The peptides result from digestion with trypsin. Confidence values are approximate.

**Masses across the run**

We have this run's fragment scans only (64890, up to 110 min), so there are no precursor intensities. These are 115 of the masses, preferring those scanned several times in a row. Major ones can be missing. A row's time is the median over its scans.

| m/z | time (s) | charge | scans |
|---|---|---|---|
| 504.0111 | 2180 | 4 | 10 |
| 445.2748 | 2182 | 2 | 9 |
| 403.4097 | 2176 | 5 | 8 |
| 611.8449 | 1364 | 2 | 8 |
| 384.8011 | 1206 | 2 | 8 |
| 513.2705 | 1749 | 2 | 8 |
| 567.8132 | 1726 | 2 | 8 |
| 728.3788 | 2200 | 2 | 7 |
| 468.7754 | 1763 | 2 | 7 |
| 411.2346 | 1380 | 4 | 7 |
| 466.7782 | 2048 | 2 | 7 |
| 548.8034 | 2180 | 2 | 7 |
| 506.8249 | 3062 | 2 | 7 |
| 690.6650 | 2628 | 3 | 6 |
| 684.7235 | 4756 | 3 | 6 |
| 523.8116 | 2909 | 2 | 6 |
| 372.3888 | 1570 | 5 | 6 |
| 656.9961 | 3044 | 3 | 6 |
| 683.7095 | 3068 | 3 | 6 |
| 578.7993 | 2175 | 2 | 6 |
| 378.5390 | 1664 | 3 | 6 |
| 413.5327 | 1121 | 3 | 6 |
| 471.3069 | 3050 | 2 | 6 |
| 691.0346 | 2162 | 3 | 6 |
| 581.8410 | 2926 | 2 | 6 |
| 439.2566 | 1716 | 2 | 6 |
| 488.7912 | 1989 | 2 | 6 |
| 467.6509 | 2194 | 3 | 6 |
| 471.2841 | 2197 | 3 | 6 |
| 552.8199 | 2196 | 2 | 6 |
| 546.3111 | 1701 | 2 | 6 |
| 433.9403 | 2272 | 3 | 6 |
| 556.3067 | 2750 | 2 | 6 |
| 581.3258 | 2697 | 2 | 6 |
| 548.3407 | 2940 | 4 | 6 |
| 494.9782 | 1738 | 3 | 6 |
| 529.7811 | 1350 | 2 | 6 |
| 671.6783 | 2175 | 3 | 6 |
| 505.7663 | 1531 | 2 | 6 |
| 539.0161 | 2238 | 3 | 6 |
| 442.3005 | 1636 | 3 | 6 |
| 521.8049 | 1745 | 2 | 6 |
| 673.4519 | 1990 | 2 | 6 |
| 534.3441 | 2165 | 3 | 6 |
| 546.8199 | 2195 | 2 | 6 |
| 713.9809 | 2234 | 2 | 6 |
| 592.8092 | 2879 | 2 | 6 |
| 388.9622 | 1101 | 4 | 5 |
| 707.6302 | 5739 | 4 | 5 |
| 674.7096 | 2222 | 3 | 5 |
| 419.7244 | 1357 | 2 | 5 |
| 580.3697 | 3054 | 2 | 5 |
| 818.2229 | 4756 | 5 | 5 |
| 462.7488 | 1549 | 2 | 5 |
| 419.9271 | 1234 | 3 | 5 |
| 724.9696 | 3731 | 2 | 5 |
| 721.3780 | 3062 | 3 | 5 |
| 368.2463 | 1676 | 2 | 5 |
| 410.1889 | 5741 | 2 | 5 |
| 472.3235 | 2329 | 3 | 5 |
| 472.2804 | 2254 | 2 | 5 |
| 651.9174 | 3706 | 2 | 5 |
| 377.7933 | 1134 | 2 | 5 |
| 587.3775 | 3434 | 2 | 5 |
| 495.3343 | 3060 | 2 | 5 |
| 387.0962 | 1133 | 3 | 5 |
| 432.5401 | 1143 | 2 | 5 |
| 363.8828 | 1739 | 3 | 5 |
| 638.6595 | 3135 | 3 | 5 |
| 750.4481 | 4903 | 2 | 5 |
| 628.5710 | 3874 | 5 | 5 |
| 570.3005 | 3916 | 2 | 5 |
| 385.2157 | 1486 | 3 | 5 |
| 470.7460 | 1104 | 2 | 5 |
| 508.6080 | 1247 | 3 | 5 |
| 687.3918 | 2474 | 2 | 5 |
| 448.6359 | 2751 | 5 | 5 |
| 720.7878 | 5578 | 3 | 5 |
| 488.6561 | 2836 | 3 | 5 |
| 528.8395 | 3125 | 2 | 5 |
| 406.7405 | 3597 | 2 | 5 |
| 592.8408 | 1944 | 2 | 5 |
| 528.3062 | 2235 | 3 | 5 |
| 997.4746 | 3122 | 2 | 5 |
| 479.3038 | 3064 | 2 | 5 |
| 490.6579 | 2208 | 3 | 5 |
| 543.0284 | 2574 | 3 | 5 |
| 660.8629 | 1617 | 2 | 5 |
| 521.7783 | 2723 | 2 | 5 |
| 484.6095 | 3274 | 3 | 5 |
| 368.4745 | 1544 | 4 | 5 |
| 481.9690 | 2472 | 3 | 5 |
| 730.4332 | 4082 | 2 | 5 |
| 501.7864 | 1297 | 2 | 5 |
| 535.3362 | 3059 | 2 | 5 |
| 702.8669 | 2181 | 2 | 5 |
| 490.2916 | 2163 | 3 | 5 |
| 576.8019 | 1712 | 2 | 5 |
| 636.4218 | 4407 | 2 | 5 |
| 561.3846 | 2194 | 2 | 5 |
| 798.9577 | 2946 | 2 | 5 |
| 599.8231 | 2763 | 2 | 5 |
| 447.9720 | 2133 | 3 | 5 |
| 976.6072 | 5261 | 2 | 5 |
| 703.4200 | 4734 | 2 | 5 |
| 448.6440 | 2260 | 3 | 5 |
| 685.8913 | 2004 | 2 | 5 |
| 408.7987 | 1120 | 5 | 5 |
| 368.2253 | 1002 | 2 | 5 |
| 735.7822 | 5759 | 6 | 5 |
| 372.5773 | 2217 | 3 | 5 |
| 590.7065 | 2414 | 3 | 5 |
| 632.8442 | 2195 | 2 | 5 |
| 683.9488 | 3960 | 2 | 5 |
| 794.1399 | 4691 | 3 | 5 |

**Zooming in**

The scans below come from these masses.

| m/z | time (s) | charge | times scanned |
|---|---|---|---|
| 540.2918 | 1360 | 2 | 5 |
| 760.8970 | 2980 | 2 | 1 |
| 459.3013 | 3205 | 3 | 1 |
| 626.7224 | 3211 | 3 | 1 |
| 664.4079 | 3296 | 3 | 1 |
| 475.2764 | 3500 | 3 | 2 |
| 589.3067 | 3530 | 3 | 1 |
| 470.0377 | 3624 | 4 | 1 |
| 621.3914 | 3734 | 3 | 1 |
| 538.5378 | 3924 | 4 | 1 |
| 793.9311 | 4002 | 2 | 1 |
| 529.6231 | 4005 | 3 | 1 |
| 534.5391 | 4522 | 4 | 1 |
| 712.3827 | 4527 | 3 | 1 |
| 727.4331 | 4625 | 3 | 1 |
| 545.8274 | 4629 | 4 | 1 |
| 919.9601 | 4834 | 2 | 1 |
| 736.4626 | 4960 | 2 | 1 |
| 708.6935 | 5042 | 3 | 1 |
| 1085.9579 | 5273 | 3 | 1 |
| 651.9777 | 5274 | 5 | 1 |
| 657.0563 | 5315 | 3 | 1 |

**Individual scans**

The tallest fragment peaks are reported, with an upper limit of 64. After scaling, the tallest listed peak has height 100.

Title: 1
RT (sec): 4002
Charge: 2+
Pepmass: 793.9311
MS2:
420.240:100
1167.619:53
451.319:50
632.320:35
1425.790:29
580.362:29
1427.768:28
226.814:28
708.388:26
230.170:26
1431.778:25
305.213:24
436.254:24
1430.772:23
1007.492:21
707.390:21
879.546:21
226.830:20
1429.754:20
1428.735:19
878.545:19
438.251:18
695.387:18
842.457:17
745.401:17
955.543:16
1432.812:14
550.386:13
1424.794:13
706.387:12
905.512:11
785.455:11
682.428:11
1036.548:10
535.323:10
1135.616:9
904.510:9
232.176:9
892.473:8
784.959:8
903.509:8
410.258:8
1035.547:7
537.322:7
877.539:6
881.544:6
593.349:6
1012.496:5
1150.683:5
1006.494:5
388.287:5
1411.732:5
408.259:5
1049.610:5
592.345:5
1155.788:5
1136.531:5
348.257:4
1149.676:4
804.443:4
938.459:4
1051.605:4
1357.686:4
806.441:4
Peak annotations:
  451.319 y1
  580.362 y2
  695.387 y3
  842.457 y4
  955.543 y5
  1167.619 y7
  420.240 b1
  632.320 b3
  745.401 b4
  892.473 b5
  1007.492 b6
  1136.531 b7
  305.213 tag ion
Suggested sequence: [TMTpro]-DPDIFDEK[TMTpro]
Confidence: 99%

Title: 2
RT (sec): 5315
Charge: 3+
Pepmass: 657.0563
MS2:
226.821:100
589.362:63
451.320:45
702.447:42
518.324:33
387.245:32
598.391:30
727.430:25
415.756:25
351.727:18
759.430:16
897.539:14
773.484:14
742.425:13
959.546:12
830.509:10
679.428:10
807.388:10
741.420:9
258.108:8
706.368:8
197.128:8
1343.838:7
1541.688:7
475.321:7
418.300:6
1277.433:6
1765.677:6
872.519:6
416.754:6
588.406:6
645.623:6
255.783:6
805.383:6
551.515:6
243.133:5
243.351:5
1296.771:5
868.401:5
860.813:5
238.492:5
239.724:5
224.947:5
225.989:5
Peak annotations:
  451.320 y1
  598.391 y2
  727.430 y3
  897.539 y5
  518.324 b3
  589.362 b4
  702.447 b5
  773.484 b6
  830.509 b7
  959.546 b8
  243.133 int. EL
  258.108 int. AGE
Suggested sequence: [TMTpro]-AAAAIAGELGLEFK[TMTpro]
Confidence: 99%

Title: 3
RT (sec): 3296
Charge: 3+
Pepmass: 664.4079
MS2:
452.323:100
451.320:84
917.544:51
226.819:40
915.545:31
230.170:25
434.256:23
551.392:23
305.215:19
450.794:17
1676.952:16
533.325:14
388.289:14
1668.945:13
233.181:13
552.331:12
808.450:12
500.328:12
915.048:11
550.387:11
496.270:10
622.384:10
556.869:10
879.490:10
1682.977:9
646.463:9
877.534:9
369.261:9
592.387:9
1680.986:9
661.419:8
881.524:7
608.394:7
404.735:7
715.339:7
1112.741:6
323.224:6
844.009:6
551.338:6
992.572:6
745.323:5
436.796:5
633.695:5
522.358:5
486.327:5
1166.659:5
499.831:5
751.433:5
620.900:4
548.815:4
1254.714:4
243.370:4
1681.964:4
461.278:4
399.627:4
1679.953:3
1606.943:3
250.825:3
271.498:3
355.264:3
Peak annotations:
  451.320 y1
  522.358 y2
  1112.741 y5
  556.869 y5²⁺
  620.900 y6²⁺
  434.256 b1
  751.433 b4
  879.490 b5
  305.215 tag ion
Suggested sequence: [TMTpro]-ELFGQK[TMTpro]GTAK[TMTpro]
Confidence: 70%

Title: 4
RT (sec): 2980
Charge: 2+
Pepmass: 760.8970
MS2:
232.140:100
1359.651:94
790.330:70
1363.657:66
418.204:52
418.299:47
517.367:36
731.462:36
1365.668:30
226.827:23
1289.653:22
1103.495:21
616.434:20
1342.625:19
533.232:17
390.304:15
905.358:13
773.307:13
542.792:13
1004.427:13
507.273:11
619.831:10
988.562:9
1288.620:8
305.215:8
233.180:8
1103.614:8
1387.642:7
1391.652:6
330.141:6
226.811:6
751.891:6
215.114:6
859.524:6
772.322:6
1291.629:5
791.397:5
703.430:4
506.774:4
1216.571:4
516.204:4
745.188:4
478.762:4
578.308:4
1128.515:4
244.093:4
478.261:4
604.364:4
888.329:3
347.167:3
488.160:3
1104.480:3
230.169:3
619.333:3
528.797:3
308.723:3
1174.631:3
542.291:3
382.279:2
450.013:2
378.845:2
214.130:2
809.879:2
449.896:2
Peak annotations:
  232.140 y2
  347.167 y3
  418.204 y4
  533.232 y5
  790.330 y7
  905.358 y8
  1004.427 y9
  1103.495 y10
  418.299 b1
  517.367 b2
  616.434 b3
  731.462 b4
  859.524 b5
  988.562 b6
  1174.631 b8
  1289.653 b9
  214.130 y2-H2O
  215.114 y2-NH3
  330.141 y3-NH3
  516.204 y5-NH3
  772.322 y7-H2O
  773.307 y7-NH3
  888.329 y8-NH3
  390.304 a1
  751.891 parent-H2O²⁺
  244.093 int. DQ
  488.160 int. DQED
  305.215 tag ion
Suggested sequence: [TMTpro]-LVVDQEDADGR
Confidence: 99%

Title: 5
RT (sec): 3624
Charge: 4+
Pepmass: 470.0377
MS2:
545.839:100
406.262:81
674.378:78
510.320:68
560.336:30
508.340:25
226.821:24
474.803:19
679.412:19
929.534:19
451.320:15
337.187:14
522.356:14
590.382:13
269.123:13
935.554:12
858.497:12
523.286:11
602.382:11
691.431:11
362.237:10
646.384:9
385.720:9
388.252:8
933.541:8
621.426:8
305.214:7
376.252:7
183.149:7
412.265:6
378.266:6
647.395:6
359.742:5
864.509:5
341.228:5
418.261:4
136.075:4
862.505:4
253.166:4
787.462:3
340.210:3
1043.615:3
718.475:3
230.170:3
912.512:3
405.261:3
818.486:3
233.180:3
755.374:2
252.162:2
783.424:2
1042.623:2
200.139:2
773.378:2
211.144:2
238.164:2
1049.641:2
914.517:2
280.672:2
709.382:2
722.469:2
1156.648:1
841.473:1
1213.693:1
Peak annotations:
  451.320 y1
  679.412 y3
  340.210 y3²⁺
  418.261 y4²⁺
  474.803 y5²⁺
  510.320 y6²⁺
  545.839 y7²⁺
  602.382 y8²⁺
  406.262 b1
  560.336 b3
  674.378 b4
  787.462 b5
  858.497 b6
  929.534 b7
  1042.623 b8
  818.486 y4-NH3
  841.473 b6-NH3
  912.512 b7-NH3
  378.266 a1
  646.384 a4
  269.123 int. PGN
  341.228 int. AIR
  412.265 int. AAIR
  305.214 tag ion
Suggested sequence: [TMTpro]-TPGNIAAIRPMK[TMTpro]
Confidence: 99%
Likely co-fragmented peptide: [TMTpro]-TLATPIGK[TMTpro], 3+, precursor 470.31. Ions: y2 508.340, b3 590.382, y3 621.426, b4 691.431, y4 718.475

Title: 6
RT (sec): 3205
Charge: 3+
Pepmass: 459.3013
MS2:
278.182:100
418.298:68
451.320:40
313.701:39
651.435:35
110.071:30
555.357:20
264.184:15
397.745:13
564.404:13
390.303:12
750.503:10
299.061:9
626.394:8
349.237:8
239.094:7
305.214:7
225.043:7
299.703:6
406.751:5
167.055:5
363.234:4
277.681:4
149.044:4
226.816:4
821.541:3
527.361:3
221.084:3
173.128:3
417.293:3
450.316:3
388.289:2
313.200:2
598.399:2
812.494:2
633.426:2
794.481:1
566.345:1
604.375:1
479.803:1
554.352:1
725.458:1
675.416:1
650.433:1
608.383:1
Peak annotations:
  451.320 y1
  564.404 y2
  651.435 y3
  750.503 y4
  821.541 y5
  479.803 y6²⁺
  418.298 b1
  555.357 b2
  278.182 b2²⁺
  626.394 b3
  313.701 b3²⁺
  725.458 b4
  363.234 b4²⁺
  812.494 b5
  406.751 b5²⁺
  633.426 y3-H2O
  608.383 b3-H2O
  794.481 b5-H2O
  397.745 b5-H2O²⁺
  390.303 a1
  527.361 a2
  598.399 a3
  110.071 Imm-H
  305.214 tag ion
Suggested sequence: [TMTpro]-IHAVSIK[TMTpro]
Confidence: 99%

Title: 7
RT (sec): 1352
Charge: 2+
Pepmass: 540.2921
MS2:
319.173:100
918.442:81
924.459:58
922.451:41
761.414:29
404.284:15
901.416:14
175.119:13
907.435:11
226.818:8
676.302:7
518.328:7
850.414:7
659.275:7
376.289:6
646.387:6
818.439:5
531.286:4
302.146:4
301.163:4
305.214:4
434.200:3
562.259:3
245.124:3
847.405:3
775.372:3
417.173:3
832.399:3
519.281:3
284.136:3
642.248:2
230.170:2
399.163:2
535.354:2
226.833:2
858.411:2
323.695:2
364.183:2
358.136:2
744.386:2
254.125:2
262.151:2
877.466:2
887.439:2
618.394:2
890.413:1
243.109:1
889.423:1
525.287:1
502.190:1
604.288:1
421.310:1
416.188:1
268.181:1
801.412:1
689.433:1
Peak annotations:
  175.119 y1
  262.151 y2
  319.173 y3
  434.200 y4
  562.259 y5
  676.302 y6
  404.284 b1
  518.328 b2
  646.387 b3
  761.414 b4
  818.439 b5
  245.124 y2-NH3
  301.163 y3-H2O
  302.146 y3-NH3
  416.188 y4-H2O
  417.173 y4-NH3
  659.275 y6-NH3
  744.386 b4-NH3
  801.412 b5-NH3
  376.289 a1
  618.394 a3
  531.286 parent-H2O²⁺
  243.109 int. NQ
  358.136 int. NQD
  305.214 tag ion
Suggested sequence: [TMTpro]-VNQDGSR
Confidence: 99%

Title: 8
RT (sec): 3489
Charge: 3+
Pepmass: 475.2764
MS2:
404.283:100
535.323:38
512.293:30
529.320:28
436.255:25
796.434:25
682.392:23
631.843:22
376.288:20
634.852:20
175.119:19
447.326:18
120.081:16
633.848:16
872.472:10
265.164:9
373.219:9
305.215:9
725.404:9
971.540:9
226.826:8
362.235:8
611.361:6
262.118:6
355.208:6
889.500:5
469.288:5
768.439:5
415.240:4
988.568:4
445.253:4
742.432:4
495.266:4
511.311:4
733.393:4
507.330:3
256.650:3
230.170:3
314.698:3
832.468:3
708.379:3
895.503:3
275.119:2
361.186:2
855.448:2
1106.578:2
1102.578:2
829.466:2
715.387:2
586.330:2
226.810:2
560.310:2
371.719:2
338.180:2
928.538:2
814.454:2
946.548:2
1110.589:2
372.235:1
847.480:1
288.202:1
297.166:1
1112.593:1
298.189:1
Peak annotations:
  175.119 y1
  529.320 y4
  265.164 y4²⁺
  314.698 y5²⁺
  742.432 y6
  371.719 y6²⁺
  889.500 y7
  445.253 y7²⁺
  988.568 y8
  436.255 b1
  535.323 b2
  682.392 b3
  796.434 b4
  895.503 b5
  415.240 y3-NH3
  511.311 y4-H2O
  512.293 y4-NH3
  256.650 y4-NH3²⁺
  611.361 y5-NH3
  725.404 y6-NH3
  872.472 y7-NH3
  971.540 y8-NH3
  507.330 a2
  768.439 a4
  262.118 int. FN
  355.208 int. PTR
  361.186 int. VFN
  120.081 Imm-F
  305.215 tag ion
Suggested sequence: [TMTpro]-MVFNVPTRR
Confidence: 99%

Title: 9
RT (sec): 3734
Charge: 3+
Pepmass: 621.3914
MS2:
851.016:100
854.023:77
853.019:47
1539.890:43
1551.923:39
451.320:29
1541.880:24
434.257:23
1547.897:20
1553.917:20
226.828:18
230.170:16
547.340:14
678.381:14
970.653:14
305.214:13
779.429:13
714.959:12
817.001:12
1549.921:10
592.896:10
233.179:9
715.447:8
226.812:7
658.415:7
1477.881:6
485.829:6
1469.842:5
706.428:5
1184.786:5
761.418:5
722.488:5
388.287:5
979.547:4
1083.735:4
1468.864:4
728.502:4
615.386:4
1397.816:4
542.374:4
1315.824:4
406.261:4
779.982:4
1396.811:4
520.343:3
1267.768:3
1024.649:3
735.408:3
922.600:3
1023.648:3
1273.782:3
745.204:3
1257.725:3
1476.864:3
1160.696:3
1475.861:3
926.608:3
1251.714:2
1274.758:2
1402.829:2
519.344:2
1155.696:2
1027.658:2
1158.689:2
Peak annotations:
  451.320 y1
  970.653 y3
  485.829 y3²⁺
  1083.735 y4
  542.374 y4²⁺
  1184.786 y5
  592.896 y5²⁺
  1315.824 y6
  658.415 y6²⁺
  714.959 y7²⁺
  434.257 b1
  547.340 b2
  678.381 b3
  779.429 b4
  979.547 b6
  706.428 b7²⁺
  761.418 b4-H2O
  406.261 a1
  519.344 a2
  615.386 parent-H2O³⁺
  305.214 tag ion
Suggested sequence: [TMTpro]-ELMTISK[TMTpro]K[TMTpro]
Confidence: 99%

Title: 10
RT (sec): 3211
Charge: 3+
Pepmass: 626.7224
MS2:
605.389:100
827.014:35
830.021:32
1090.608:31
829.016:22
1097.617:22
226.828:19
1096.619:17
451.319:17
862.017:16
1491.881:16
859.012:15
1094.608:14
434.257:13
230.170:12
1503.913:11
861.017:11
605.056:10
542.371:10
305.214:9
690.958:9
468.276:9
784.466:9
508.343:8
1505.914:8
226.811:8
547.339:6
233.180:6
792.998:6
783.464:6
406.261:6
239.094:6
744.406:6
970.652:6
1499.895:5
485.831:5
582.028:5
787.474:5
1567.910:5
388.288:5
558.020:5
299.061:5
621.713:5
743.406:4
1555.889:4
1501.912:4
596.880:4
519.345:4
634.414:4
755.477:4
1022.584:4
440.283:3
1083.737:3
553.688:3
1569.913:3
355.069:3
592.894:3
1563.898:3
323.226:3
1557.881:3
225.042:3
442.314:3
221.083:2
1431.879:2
Against scan 9, the neutral mass is about 15.99 Da heavier. Recurring here: that scan's b1, b2, y1, y3, y3²⁺, y4, y4²⁺ and y5²⁺.
Peak annotations:
  451.319 y1
  442.314 y2²⁺
  970.652 y3
  485.831 y3²⁺
  1083.737 y4
  542.371 y4²⁺
  592.894 y5²⁺
  434.257 b1
  547.339 b2
  406.261 a1
  519.345 a2
  605.389 parent-CH4SO³⁺
  305.214 tag ion
Suggested sequence: [TMTpro]-ELM[Oxidation]TISK[TMTpro]K[TMTpro]
Confidence: 90%

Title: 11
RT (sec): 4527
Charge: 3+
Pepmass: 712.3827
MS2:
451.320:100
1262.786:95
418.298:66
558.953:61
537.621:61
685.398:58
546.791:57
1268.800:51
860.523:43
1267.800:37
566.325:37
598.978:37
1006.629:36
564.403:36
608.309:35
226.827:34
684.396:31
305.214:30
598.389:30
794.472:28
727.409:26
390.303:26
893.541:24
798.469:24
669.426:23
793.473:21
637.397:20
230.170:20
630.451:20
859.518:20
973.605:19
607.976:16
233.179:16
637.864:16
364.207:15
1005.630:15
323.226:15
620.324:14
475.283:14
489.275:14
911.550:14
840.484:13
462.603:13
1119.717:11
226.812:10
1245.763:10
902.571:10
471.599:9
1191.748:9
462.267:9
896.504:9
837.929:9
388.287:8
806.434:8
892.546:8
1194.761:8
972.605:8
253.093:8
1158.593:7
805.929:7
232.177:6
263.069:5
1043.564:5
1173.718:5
Peak annotations:
  451.320 y1
  637.397 y2
  896.504 y4
  1043.564 y5
  1158.593 y6
  418.298 b1
  727.409 b4
  364.207 b4²⁺
  840.484 b5
  489.275 b6²⁺
  546.791 b7²⁺
  620.324 b8²⁺
  390.303 a1
  305.214 tag ion
Suggested sequence: [TMTpro]-LHGDLHDFMQWK[TMTpro]
Confidence: 99%

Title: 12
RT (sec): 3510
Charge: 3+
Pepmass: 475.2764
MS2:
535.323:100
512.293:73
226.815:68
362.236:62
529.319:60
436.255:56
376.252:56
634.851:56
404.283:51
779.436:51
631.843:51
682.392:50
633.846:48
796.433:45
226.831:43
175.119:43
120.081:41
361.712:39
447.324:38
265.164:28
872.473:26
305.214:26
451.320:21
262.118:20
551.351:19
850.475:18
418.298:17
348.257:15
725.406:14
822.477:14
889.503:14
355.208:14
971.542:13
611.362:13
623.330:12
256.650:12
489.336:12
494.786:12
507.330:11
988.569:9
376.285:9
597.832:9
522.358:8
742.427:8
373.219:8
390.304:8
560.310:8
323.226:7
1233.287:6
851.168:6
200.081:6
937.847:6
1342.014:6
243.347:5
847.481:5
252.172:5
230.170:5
Same precursor as scan 8 and at about the same time. Recurring here: that scan's b3, b4, y1, y4, y4²⁺, y6, y7 and y8.
Peak annotations:
  175.119 y1
  529.319 y4
  265.164 y4²⁺
  742.427 y6
  889.503 y7
  988.569 y8
  494.786 y8²⁺
  436.255 b1
  535.323 b2
  682.392 b3
  796.433 b4
  512.293 y4-NH3
  256.650 y4-NH3²⁺
  611.362 y5-NH3
  725.406 y6-NH3
  872.473 y7-NH3
  971.542 y8-NH3
  507.330 a2
  262.118 int. FN
  355.208 int. PTR
  120.081 Imm-F
  305.214 tag ion
Suggested sequence: [TMTpro]-MVFNVPTRR
Confidence: 99%

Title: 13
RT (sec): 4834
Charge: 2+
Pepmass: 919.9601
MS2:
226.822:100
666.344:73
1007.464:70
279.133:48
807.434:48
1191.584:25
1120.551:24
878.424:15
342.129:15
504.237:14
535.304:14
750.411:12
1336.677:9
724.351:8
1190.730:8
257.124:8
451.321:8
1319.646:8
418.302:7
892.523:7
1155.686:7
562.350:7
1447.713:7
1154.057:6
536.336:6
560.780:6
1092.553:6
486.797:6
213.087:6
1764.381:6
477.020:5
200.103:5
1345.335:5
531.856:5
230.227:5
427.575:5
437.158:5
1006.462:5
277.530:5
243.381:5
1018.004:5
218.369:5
Peak annotations:
  279.133 y2
  535.304 b2
  666.344 b3
  878.424 b5
  1007.464 b6
  1120.551 b7
  1191.584 b8
  1319.646 b9
  1447.713 b10
  1092.553 a7
  200.103 int. AQ
  213.087 int. PD
  257.124 int. QQ
  342.129 int. PDE
Suggested sequence: [TMTpro]-TEMPDELAQQIPY
Confidence: 99%

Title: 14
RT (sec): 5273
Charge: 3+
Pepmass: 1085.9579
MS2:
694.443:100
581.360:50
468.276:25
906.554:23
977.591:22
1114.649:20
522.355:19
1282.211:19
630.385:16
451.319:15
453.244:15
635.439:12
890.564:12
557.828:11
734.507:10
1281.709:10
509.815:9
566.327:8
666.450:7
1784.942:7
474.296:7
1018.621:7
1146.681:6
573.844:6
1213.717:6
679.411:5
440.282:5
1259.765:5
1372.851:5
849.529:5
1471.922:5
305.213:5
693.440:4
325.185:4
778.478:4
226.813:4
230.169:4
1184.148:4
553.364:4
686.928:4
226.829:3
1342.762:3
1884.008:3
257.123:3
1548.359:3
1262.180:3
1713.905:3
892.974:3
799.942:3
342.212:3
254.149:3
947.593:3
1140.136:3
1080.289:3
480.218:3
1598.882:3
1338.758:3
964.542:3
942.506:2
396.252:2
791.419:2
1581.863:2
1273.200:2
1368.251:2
Peak annotations:
  451.319 y1
  522.355 y2
  635.439 y3
  734.507 y4
  849.529 y5
  906.554 y6
  977.591 y7
  1114.649 y8
  557.828 y8²⁺
  1213.717 y9
  1342.762 y10
  1598.882 y12
  799.942 y12²⁺
  1713.905 y13
  1784.942 y14
  892.974 y14²⁺
  1884.008 y15
  942.506 y15²⁺
  1281.709 y22²⁺
  468.276 b1
  581.360 b2
  694.443 b3
  890.564 b5
  947.593 b6
  1018.621 b7
  1146.681 b8
  1259.765 b9
  1372.851 b10
  1471.922 b11
  1140.136 b18²⁺
  1581.863 y12-NH3
  1273.200 y22-NH3²⁺
  440.282 a1
  553.364 a2
  666.450 a3
  1080.289 parent-NH3³⁺
  254.149 int. PVG
  257.123 int. QQ
  325.185 int. PVGA
  453.244 int. PVGAQ
  566.327 int. PVGAQL
  305.213 tag ion
  1282.211 y22²⁺ iso1
Suggested sequence: [TMTpro]-YLIPVGAQLLVADQQEVHAGDVIAK[TMTpro]
Confidence: 99%

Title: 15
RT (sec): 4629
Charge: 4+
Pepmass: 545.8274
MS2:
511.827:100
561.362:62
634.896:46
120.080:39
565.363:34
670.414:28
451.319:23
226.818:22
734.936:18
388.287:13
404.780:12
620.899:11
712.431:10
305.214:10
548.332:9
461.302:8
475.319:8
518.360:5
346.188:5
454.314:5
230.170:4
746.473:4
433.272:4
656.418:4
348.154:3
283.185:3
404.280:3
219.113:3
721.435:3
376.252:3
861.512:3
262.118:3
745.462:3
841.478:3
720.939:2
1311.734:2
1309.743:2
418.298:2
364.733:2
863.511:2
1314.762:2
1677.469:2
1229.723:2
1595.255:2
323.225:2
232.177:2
Peak annotations:
  451.319 y1
  565.363 y2
  283.185 y2²⁺
  712.431 y3
  841.478 y4
  376.252 b1
  404.780 b2²⁺
  454.314 b3²⁺
  511.827 b4²⁺
  561.362 b5²⁺
  634.896 b6²⁺
  670.414 b7²⁺
  734.936 b8²⁺
  548.332 y2-NH3
  219.113 int. FA
  262.118 int. FN
  348.154 int. FAE
  746.473 int. K[TMTpro]VDV
  120.080 Imm-F
  305.214 tag ion
Suggested sequence: [TMTpro]-AK[TMTpro]VDVFAEFNK[TMTpro]
Confidence: 99%

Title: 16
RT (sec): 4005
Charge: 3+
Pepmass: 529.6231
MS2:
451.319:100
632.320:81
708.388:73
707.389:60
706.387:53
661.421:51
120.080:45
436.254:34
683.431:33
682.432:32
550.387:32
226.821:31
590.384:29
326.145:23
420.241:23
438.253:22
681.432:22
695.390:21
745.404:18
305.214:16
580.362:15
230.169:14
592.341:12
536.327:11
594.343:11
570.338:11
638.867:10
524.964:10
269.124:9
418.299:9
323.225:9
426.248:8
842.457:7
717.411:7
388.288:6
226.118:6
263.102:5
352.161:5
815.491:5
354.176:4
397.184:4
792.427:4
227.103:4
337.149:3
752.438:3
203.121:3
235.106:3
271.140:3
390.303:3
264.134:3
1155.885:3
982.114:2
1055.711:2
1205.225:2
Same neutral mass as scan 1, at another charge and at about the same time. The peaks in common include that scan's b1, b3, b4, y1, y2, y3 and y4.
Peak annotations:
  451.319 y1
  580.362 y2
  695.390 y3
  842.457 y4
  420.241 b1
  632.320 b3
  745.404 b4
  717.411 a4
  120.080 Imm-F
  305.214 tag ion
Suggested sequence: [TMTpro]-DPDIFDEK[TMTpro]
Confidence: 99%

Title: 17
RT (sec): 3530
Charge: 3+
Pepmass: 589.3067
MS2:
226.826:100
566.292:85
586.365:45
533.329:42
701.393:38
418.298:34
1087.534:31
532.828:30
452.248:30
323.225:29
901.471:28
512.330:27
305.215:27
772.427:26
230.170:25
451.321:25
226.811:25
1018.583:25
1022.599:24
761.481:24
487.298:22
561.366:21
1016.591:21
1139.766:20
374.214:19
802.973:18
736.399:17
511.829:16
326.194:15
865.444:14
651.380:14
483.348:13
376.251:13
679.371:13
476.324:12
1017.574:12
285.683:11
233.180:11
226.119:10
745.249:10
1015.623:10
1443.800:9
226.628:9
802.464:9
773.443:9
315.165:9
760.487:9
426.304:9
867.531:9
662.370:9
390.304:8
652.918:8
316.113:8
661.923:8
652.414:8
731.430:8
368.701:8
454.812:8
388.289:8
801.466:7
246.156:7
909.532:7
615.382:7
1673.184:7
Peak annotations:
  246.156 y2
  374.214 y3
  487.298 y4
  586.365 y5
  701.393 y6
  772.427 y7
  901.471 y8
  1087.534 y10
  452.248 b1
  566.292 b2
  679.371 b3
  736.399 b4
  865.444 b5
  651.380 a3
  316.113 int. GEE
  305.215 tag ion
Suggested sequence: [TMTpro]-M[Oxidation]NLGEEADVLQAR
Confidence: 99%

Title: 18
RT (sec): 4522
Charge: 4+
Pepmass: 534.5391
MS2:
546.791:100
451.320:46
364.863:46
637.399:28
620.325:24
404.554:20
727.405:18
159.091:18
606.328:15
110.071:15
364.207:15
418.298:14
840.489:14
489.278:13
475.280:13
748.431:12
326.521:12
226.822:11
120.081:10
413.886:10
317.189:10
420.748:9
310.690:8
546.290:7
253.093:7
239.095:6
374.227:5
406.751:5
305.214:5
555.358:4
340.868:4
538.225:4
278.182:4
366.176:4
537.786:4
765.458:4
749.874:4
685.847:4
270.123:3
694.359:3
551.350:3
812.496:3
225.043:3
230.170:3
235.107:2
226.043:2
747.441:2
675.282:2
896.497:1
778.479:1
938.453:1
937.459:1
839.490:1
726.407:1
The same neutral mass as scan 11, in a different charge state and at about the same time. The peaks in common include scan 11's b4²⁺, b5, b6²⁺, b7²⁺, b8²⁺, y1, y2 and y4.
Peak annotations:
  451.320 y1
  637.399 y2
  765.458 y3
  896.497 y4
  418.298 b1
  555.358 b2
  278.182 b2²⁺
  727.405 b4
  364.207 b4²⁺
  840.489 b5
  420.748 b5²⁺
  489.278 b6²⁺
  326.521 b6³⁺
  546.791 b7²⁺
  364.863 b7³⁺
  620.325 b8²⁺
  413.886 b8³⁺
  685.847 b9²⁺
  749.874 b10²⁺
  310.690 y2-NH3²⁺
  748.431 y3-NH3
  537.786 b7-H2O²⁺
  812.496 a5
  253.093 int. HD
  366.176 int. DLH
  110.071 Imm-H
  120.081 Imm-F
  159.091 Imm-W
  305.214 tag ion
Suggested sequence: [TMTpro]-LHGDLHDFMQWK[TMTpro]
Confidence: 99%

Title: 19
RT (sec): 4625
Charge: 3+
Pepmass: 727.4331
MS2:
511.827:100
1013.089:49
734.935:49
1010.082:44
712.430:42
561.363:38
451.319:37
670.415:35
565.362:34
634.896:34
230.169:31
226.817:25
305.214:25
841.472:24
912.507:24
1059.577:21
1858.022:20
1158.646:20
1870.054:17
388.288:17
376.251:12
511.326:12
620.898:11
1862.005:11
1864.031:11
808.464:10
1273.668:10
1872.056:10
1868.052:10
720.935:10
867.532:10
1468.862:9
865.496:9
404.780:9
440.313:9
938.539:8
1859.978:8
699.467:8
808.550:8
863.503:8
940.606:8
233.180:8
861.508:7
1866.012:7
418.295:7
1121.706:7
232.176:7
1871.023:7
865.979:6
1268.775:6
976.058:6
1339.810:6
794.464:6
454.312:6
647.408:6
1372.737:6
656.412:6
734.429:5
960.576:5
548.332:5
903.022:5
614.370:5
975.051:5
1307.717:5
Same neutral mass as scan 15, at another charge and at about the same time. The peaks in common include scan 15's b5²⁺, b6²⁺, b7²⁺, b8²⁺, y1, y2, y3 and y4.
Peak annotations:
  451.319 y1
  565.362 y2
  712.430 y3
  841.472 y4
  912.507 y5
  1059.577 y6
  1158.646 y7
  1273.668 y8
  1372.737 y9
  903.022 y10²⁺
  376.251 b1
  808.550 b2
  404.780 b2²⁺
  454.312 b3²⁺
  511.827 b4²⁺
  1121.706 b5
  561.363 b5²⁺
  1268.775 b6
  634.896 b6²⁺
  1339.810 b7
  670.415 b7²⁺
  1468.862 b8
  734.935 b8²⁺
  808.464 b9²⁺
  865.496 b10²⁺
  548.332 y2-NH3
  647.408 int. K[TMTpro]VD
  305.214 tag ion
Suggested sequence: [TMTpro]-AK[TMTpro]VDVFAEFNK[TMTpro]
Confidence: 99%

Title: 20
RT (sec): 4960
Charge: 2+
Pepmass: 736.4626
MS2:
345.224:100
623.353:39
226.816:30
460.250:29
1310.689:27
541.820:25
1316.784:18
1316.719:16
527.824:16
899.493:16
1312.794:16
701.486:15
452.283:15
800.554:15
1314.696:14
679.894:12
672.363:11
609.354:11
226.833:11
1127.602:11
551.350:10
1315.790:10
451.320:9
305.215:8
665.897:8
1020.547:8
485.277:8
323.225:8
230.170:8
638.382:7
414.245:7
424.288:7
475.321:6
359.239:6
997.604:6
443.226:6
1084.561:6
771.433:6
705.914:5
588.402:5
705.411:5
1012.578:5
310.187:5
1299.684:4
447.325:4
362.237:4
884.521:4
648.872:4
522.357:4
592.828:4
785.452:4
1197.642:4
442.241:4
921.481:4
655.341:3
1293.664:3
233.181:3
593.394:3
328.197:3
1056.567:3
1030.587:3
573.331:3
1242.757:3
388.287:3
Peak annotations:
  359.239 y3
  672.363 y6
  771.433 y7
  884.521 y8
  997.604 y9
  362.237 b1
  475.321 b2
  588.402 b3
  701.486 b4
  800.554 b5
  655.341 y6-NH3
  447.325 a2
  305.215 tag ion
Suggested sequence: [TMTpro]-GILLVPSEALR
Confidence: 90%

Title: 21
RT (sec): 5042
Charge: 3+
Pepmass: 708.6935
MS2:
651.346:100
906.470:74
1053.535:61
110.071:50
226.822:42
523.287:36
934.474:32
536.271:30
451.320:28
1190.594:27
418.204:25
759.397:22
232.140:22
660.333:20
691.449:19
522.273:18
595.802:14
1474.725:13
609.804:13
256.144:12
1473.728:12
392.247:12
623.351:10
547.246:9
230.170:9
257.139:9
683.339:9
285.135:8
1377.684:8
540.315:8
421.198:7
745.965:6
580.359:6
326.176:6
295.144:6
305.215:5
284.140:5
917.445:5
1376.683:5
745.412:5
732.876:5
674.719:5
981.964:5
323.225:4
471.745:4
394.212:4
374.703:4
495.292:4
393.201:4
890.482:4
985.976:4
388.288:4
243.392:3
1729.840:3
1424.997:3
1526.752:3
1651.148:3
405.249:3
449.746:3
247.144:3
Peak annotations:
  232.140 y2
  418.204 y4
  547.246 y5
  660.333 y6
  759.397 y7
  906.470 y8
  1053.535 y9
  1190.594 y10
  595.802 y10²⁺
  1376.683 y11
  1473.728 y12
  392.247 b1
  523.287 b2
  651.346 b3
  934.474 b5
  536.271 b6²⁺
  609.804 b7²⁺
  683.339 b8²⁺
  732.876 b9²⁺
  917.445 b5-NH3
  495.292 a2
  623.351 a3
  247.144 int. FV
  256.144 int. PW-CO
  257.139 int. HF-CO
  284.140 int. PW
  285.135 int. HF
  295.144 int. FF
  394.212 int. FFV
  421.198 int. PWH
  110.071 Imm-H
  305.215 tag ion
  1377.684 y11 iso1
  1474.725 y12 iso1
Suggested sequence: [TMTpro]-SMQPWHFFVIEGEGR
Confidence: 99%

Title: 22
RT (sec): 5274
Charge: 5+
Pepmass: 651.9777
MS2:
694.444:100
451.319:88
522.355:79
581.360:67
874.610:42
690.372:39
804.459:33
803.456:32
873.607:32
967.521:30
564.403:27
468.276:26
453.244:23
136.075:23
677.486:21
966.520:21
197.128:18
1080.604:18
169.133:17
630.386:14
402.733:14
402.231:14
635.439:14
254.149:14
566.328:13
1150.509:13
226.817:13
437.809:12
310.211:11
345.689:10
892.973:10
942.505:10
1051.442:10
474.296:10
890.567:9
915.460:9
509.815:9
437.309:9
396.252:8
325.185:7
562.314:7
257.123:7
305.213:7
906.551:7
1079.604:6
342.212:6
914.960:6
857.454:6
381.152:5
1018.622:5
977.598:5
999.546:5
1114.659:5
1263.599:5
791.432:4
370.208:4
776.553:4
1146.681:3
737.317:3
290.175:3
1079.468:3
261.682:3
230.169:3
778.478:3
The same neutral mass as scan 14, at another charge and at about the same time. Recurring here: that scan's y1, y2, y3, y6, y7, y8, y14²⁺ and y15²⁺.
Peak annotations:
  451.319 y1
  522.355 y2
  261.682 y2²⁺
  635.439 y3
  906.551 y6
  977.598 y7
  1114.659 y8
  857.454 y13²⁺
  892.973 y14²⁺
  942.505 y15²⁺
  468.276 b1
  581.360 b2
  694.444 b3
  890.567 b5
  1018.622 b7
  1146.681 b8
  791.432 y12-NH3²⁺
  169.133 int. PV-CO
  197.128 int. PV
  254.149 int. PVG
  257.123 int. QQ
  310.211 int. IPV
  325.185 int. PVGA
  370.208 int. GAQL
  381.152 int. HAGD
  453.244 int. PVGAQ
  566.328 int. PVGAQL
  136.075 Imm-Y
  305.213 tag ion
Suggested sequence: [TMTpro]-YLIPVGAQLLVADQQEVHAGDVIAK[TMTpro]
Confidence: 99%
Likely co-fragmented peptide: [TMTpro]-GAEQIYIPVLIK[TMTpro], 3+, precursor 651.41. Ions: b3 562.314, y2 564.403, y3 677.486, b4 690.372, y4 776.553, b5 803.456, y5 873.607, b6 966.520, b7 1079.604

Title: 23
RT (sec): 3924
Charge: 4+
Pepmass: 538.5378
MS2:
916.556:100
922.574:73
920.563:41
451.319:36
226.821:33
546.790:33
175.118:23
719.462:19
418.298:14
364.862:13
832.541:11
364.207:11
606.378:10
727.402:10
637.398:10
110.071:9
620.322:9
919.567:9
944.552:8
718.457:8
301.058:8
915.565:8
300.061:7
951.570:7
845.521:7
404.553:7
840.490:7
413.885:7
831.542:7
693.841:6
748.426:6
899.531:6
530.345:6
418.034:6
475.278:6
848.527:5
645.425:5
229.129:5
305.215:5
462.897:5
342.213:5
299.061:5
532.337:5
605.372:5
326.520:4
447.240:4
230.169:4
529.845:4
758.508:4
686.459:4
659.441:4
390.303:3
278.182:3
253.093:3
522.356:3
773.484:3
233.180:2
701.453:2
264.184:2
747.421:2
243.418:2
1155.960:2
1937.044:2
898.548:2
Relative to scan 18, this peptide measures about 15.99 Da heavier. Recurring here: scan 18's b5, b6³⁺, b7²⁺, b7³⁺, b8²⁺, b8³⁺, y1 and y2. Shifted by that mass, divided by the ion's charge: that scan's b9²⁺ to 693.841.
Peak annotations:
  451.319 y1
  637.398 y2
  418.298 b1
  278.182 b2²⁺
  727.402 b4
  364.207 b4²⁺
  840.490 b5
  326.520 b6³⁺
  546.790 b7²⁺
  364.862 b7³⁺
  620.322 b8²⁺
  413.885 b8³⁺
  693.841 b9²⁺
  462.897 b9³⁺
  748.426 y3-NH3
  390.303 a1
  110.071 Imm-H
  305.215 tag ion
Suggested sequence: [TMTpro]-LHGDLHDFM[Oxidation]QWK[TMTpro]
Confidence: 99%

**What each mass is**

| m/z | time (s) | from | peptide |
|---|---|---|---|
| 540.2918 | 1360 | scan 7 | [TMTpro]-VNQDGSR |
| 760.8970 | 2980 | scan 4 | [TMTpro]-LVVDQEDADGR |
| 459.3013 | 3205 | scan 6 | [TMTpro]-IHAVSIK[TMTpro] |
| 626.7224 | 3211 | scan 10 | [TMTpro]-ELM[Oxidation]TISK[TMTpro]K[TMTpro] |
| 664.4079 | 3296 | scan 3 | [TMTpro]-ELFGQK[TMTpro]GTAK[TMTpro] (uncertain) |
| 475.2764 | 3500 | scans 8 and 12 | [TMTpro]-MVFNVPTRR |
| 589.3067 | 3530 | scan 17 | [TMTpro]-M[Oxidation]NLGEEADVLQAR |
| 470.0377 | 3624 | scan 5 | [TMTpro]-TPGNIAAIRPMK[TMTpro] |
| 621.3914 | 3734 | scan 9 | [TMTpro]-ELMTISK[TMTpro]K[TMTpro] |
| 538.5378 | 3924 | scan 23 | [TMTpro]-LHGDLHDFM[Oxidation]QWK[TMTpro] |
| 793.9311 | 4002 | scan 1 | [TMTpro]-DPDIFDEK[TMTpro] |
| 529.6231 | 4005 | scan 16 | [TMTpro]-DPDIFDEK[TMTpro] |
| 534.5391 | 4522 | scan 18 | [TMTpro]-LHGDLHDFMQWK[TMTpro] |
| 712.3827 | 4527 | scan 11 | [TMTpro]-LHGDLHDFMQWK[TMTpro] |
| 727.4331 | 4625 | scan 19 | [TMTpro]-AK[TMTpro]VDVFAEFNK[TMTpro] |
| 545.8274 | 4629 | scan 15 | [TMTpro]-AK[TMTpro]VDVFAEFNK[TMTpro] |
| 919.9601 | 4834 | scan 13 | [TMTpro]-TEMPDELAQQIPY |
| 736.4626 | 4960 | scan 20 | [TMTpro]-GILLVPSEALR |
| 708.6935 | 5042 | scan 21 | [TMTpro]-SMQPWHFFVIEGEGR |
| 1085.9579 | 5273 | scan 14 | [TMTpro]-YLIPVGAQLLVADQQEVHAGDVIAK[TMTpro] |
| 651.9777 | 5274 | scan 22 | [TMTpro]-YLIPVGAQLLVADQQEVHAGDVIAK[TMTpro] |
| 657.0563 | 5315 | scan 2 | [TMTpro]-AAAAIAGELGLEFK[TMTpro] |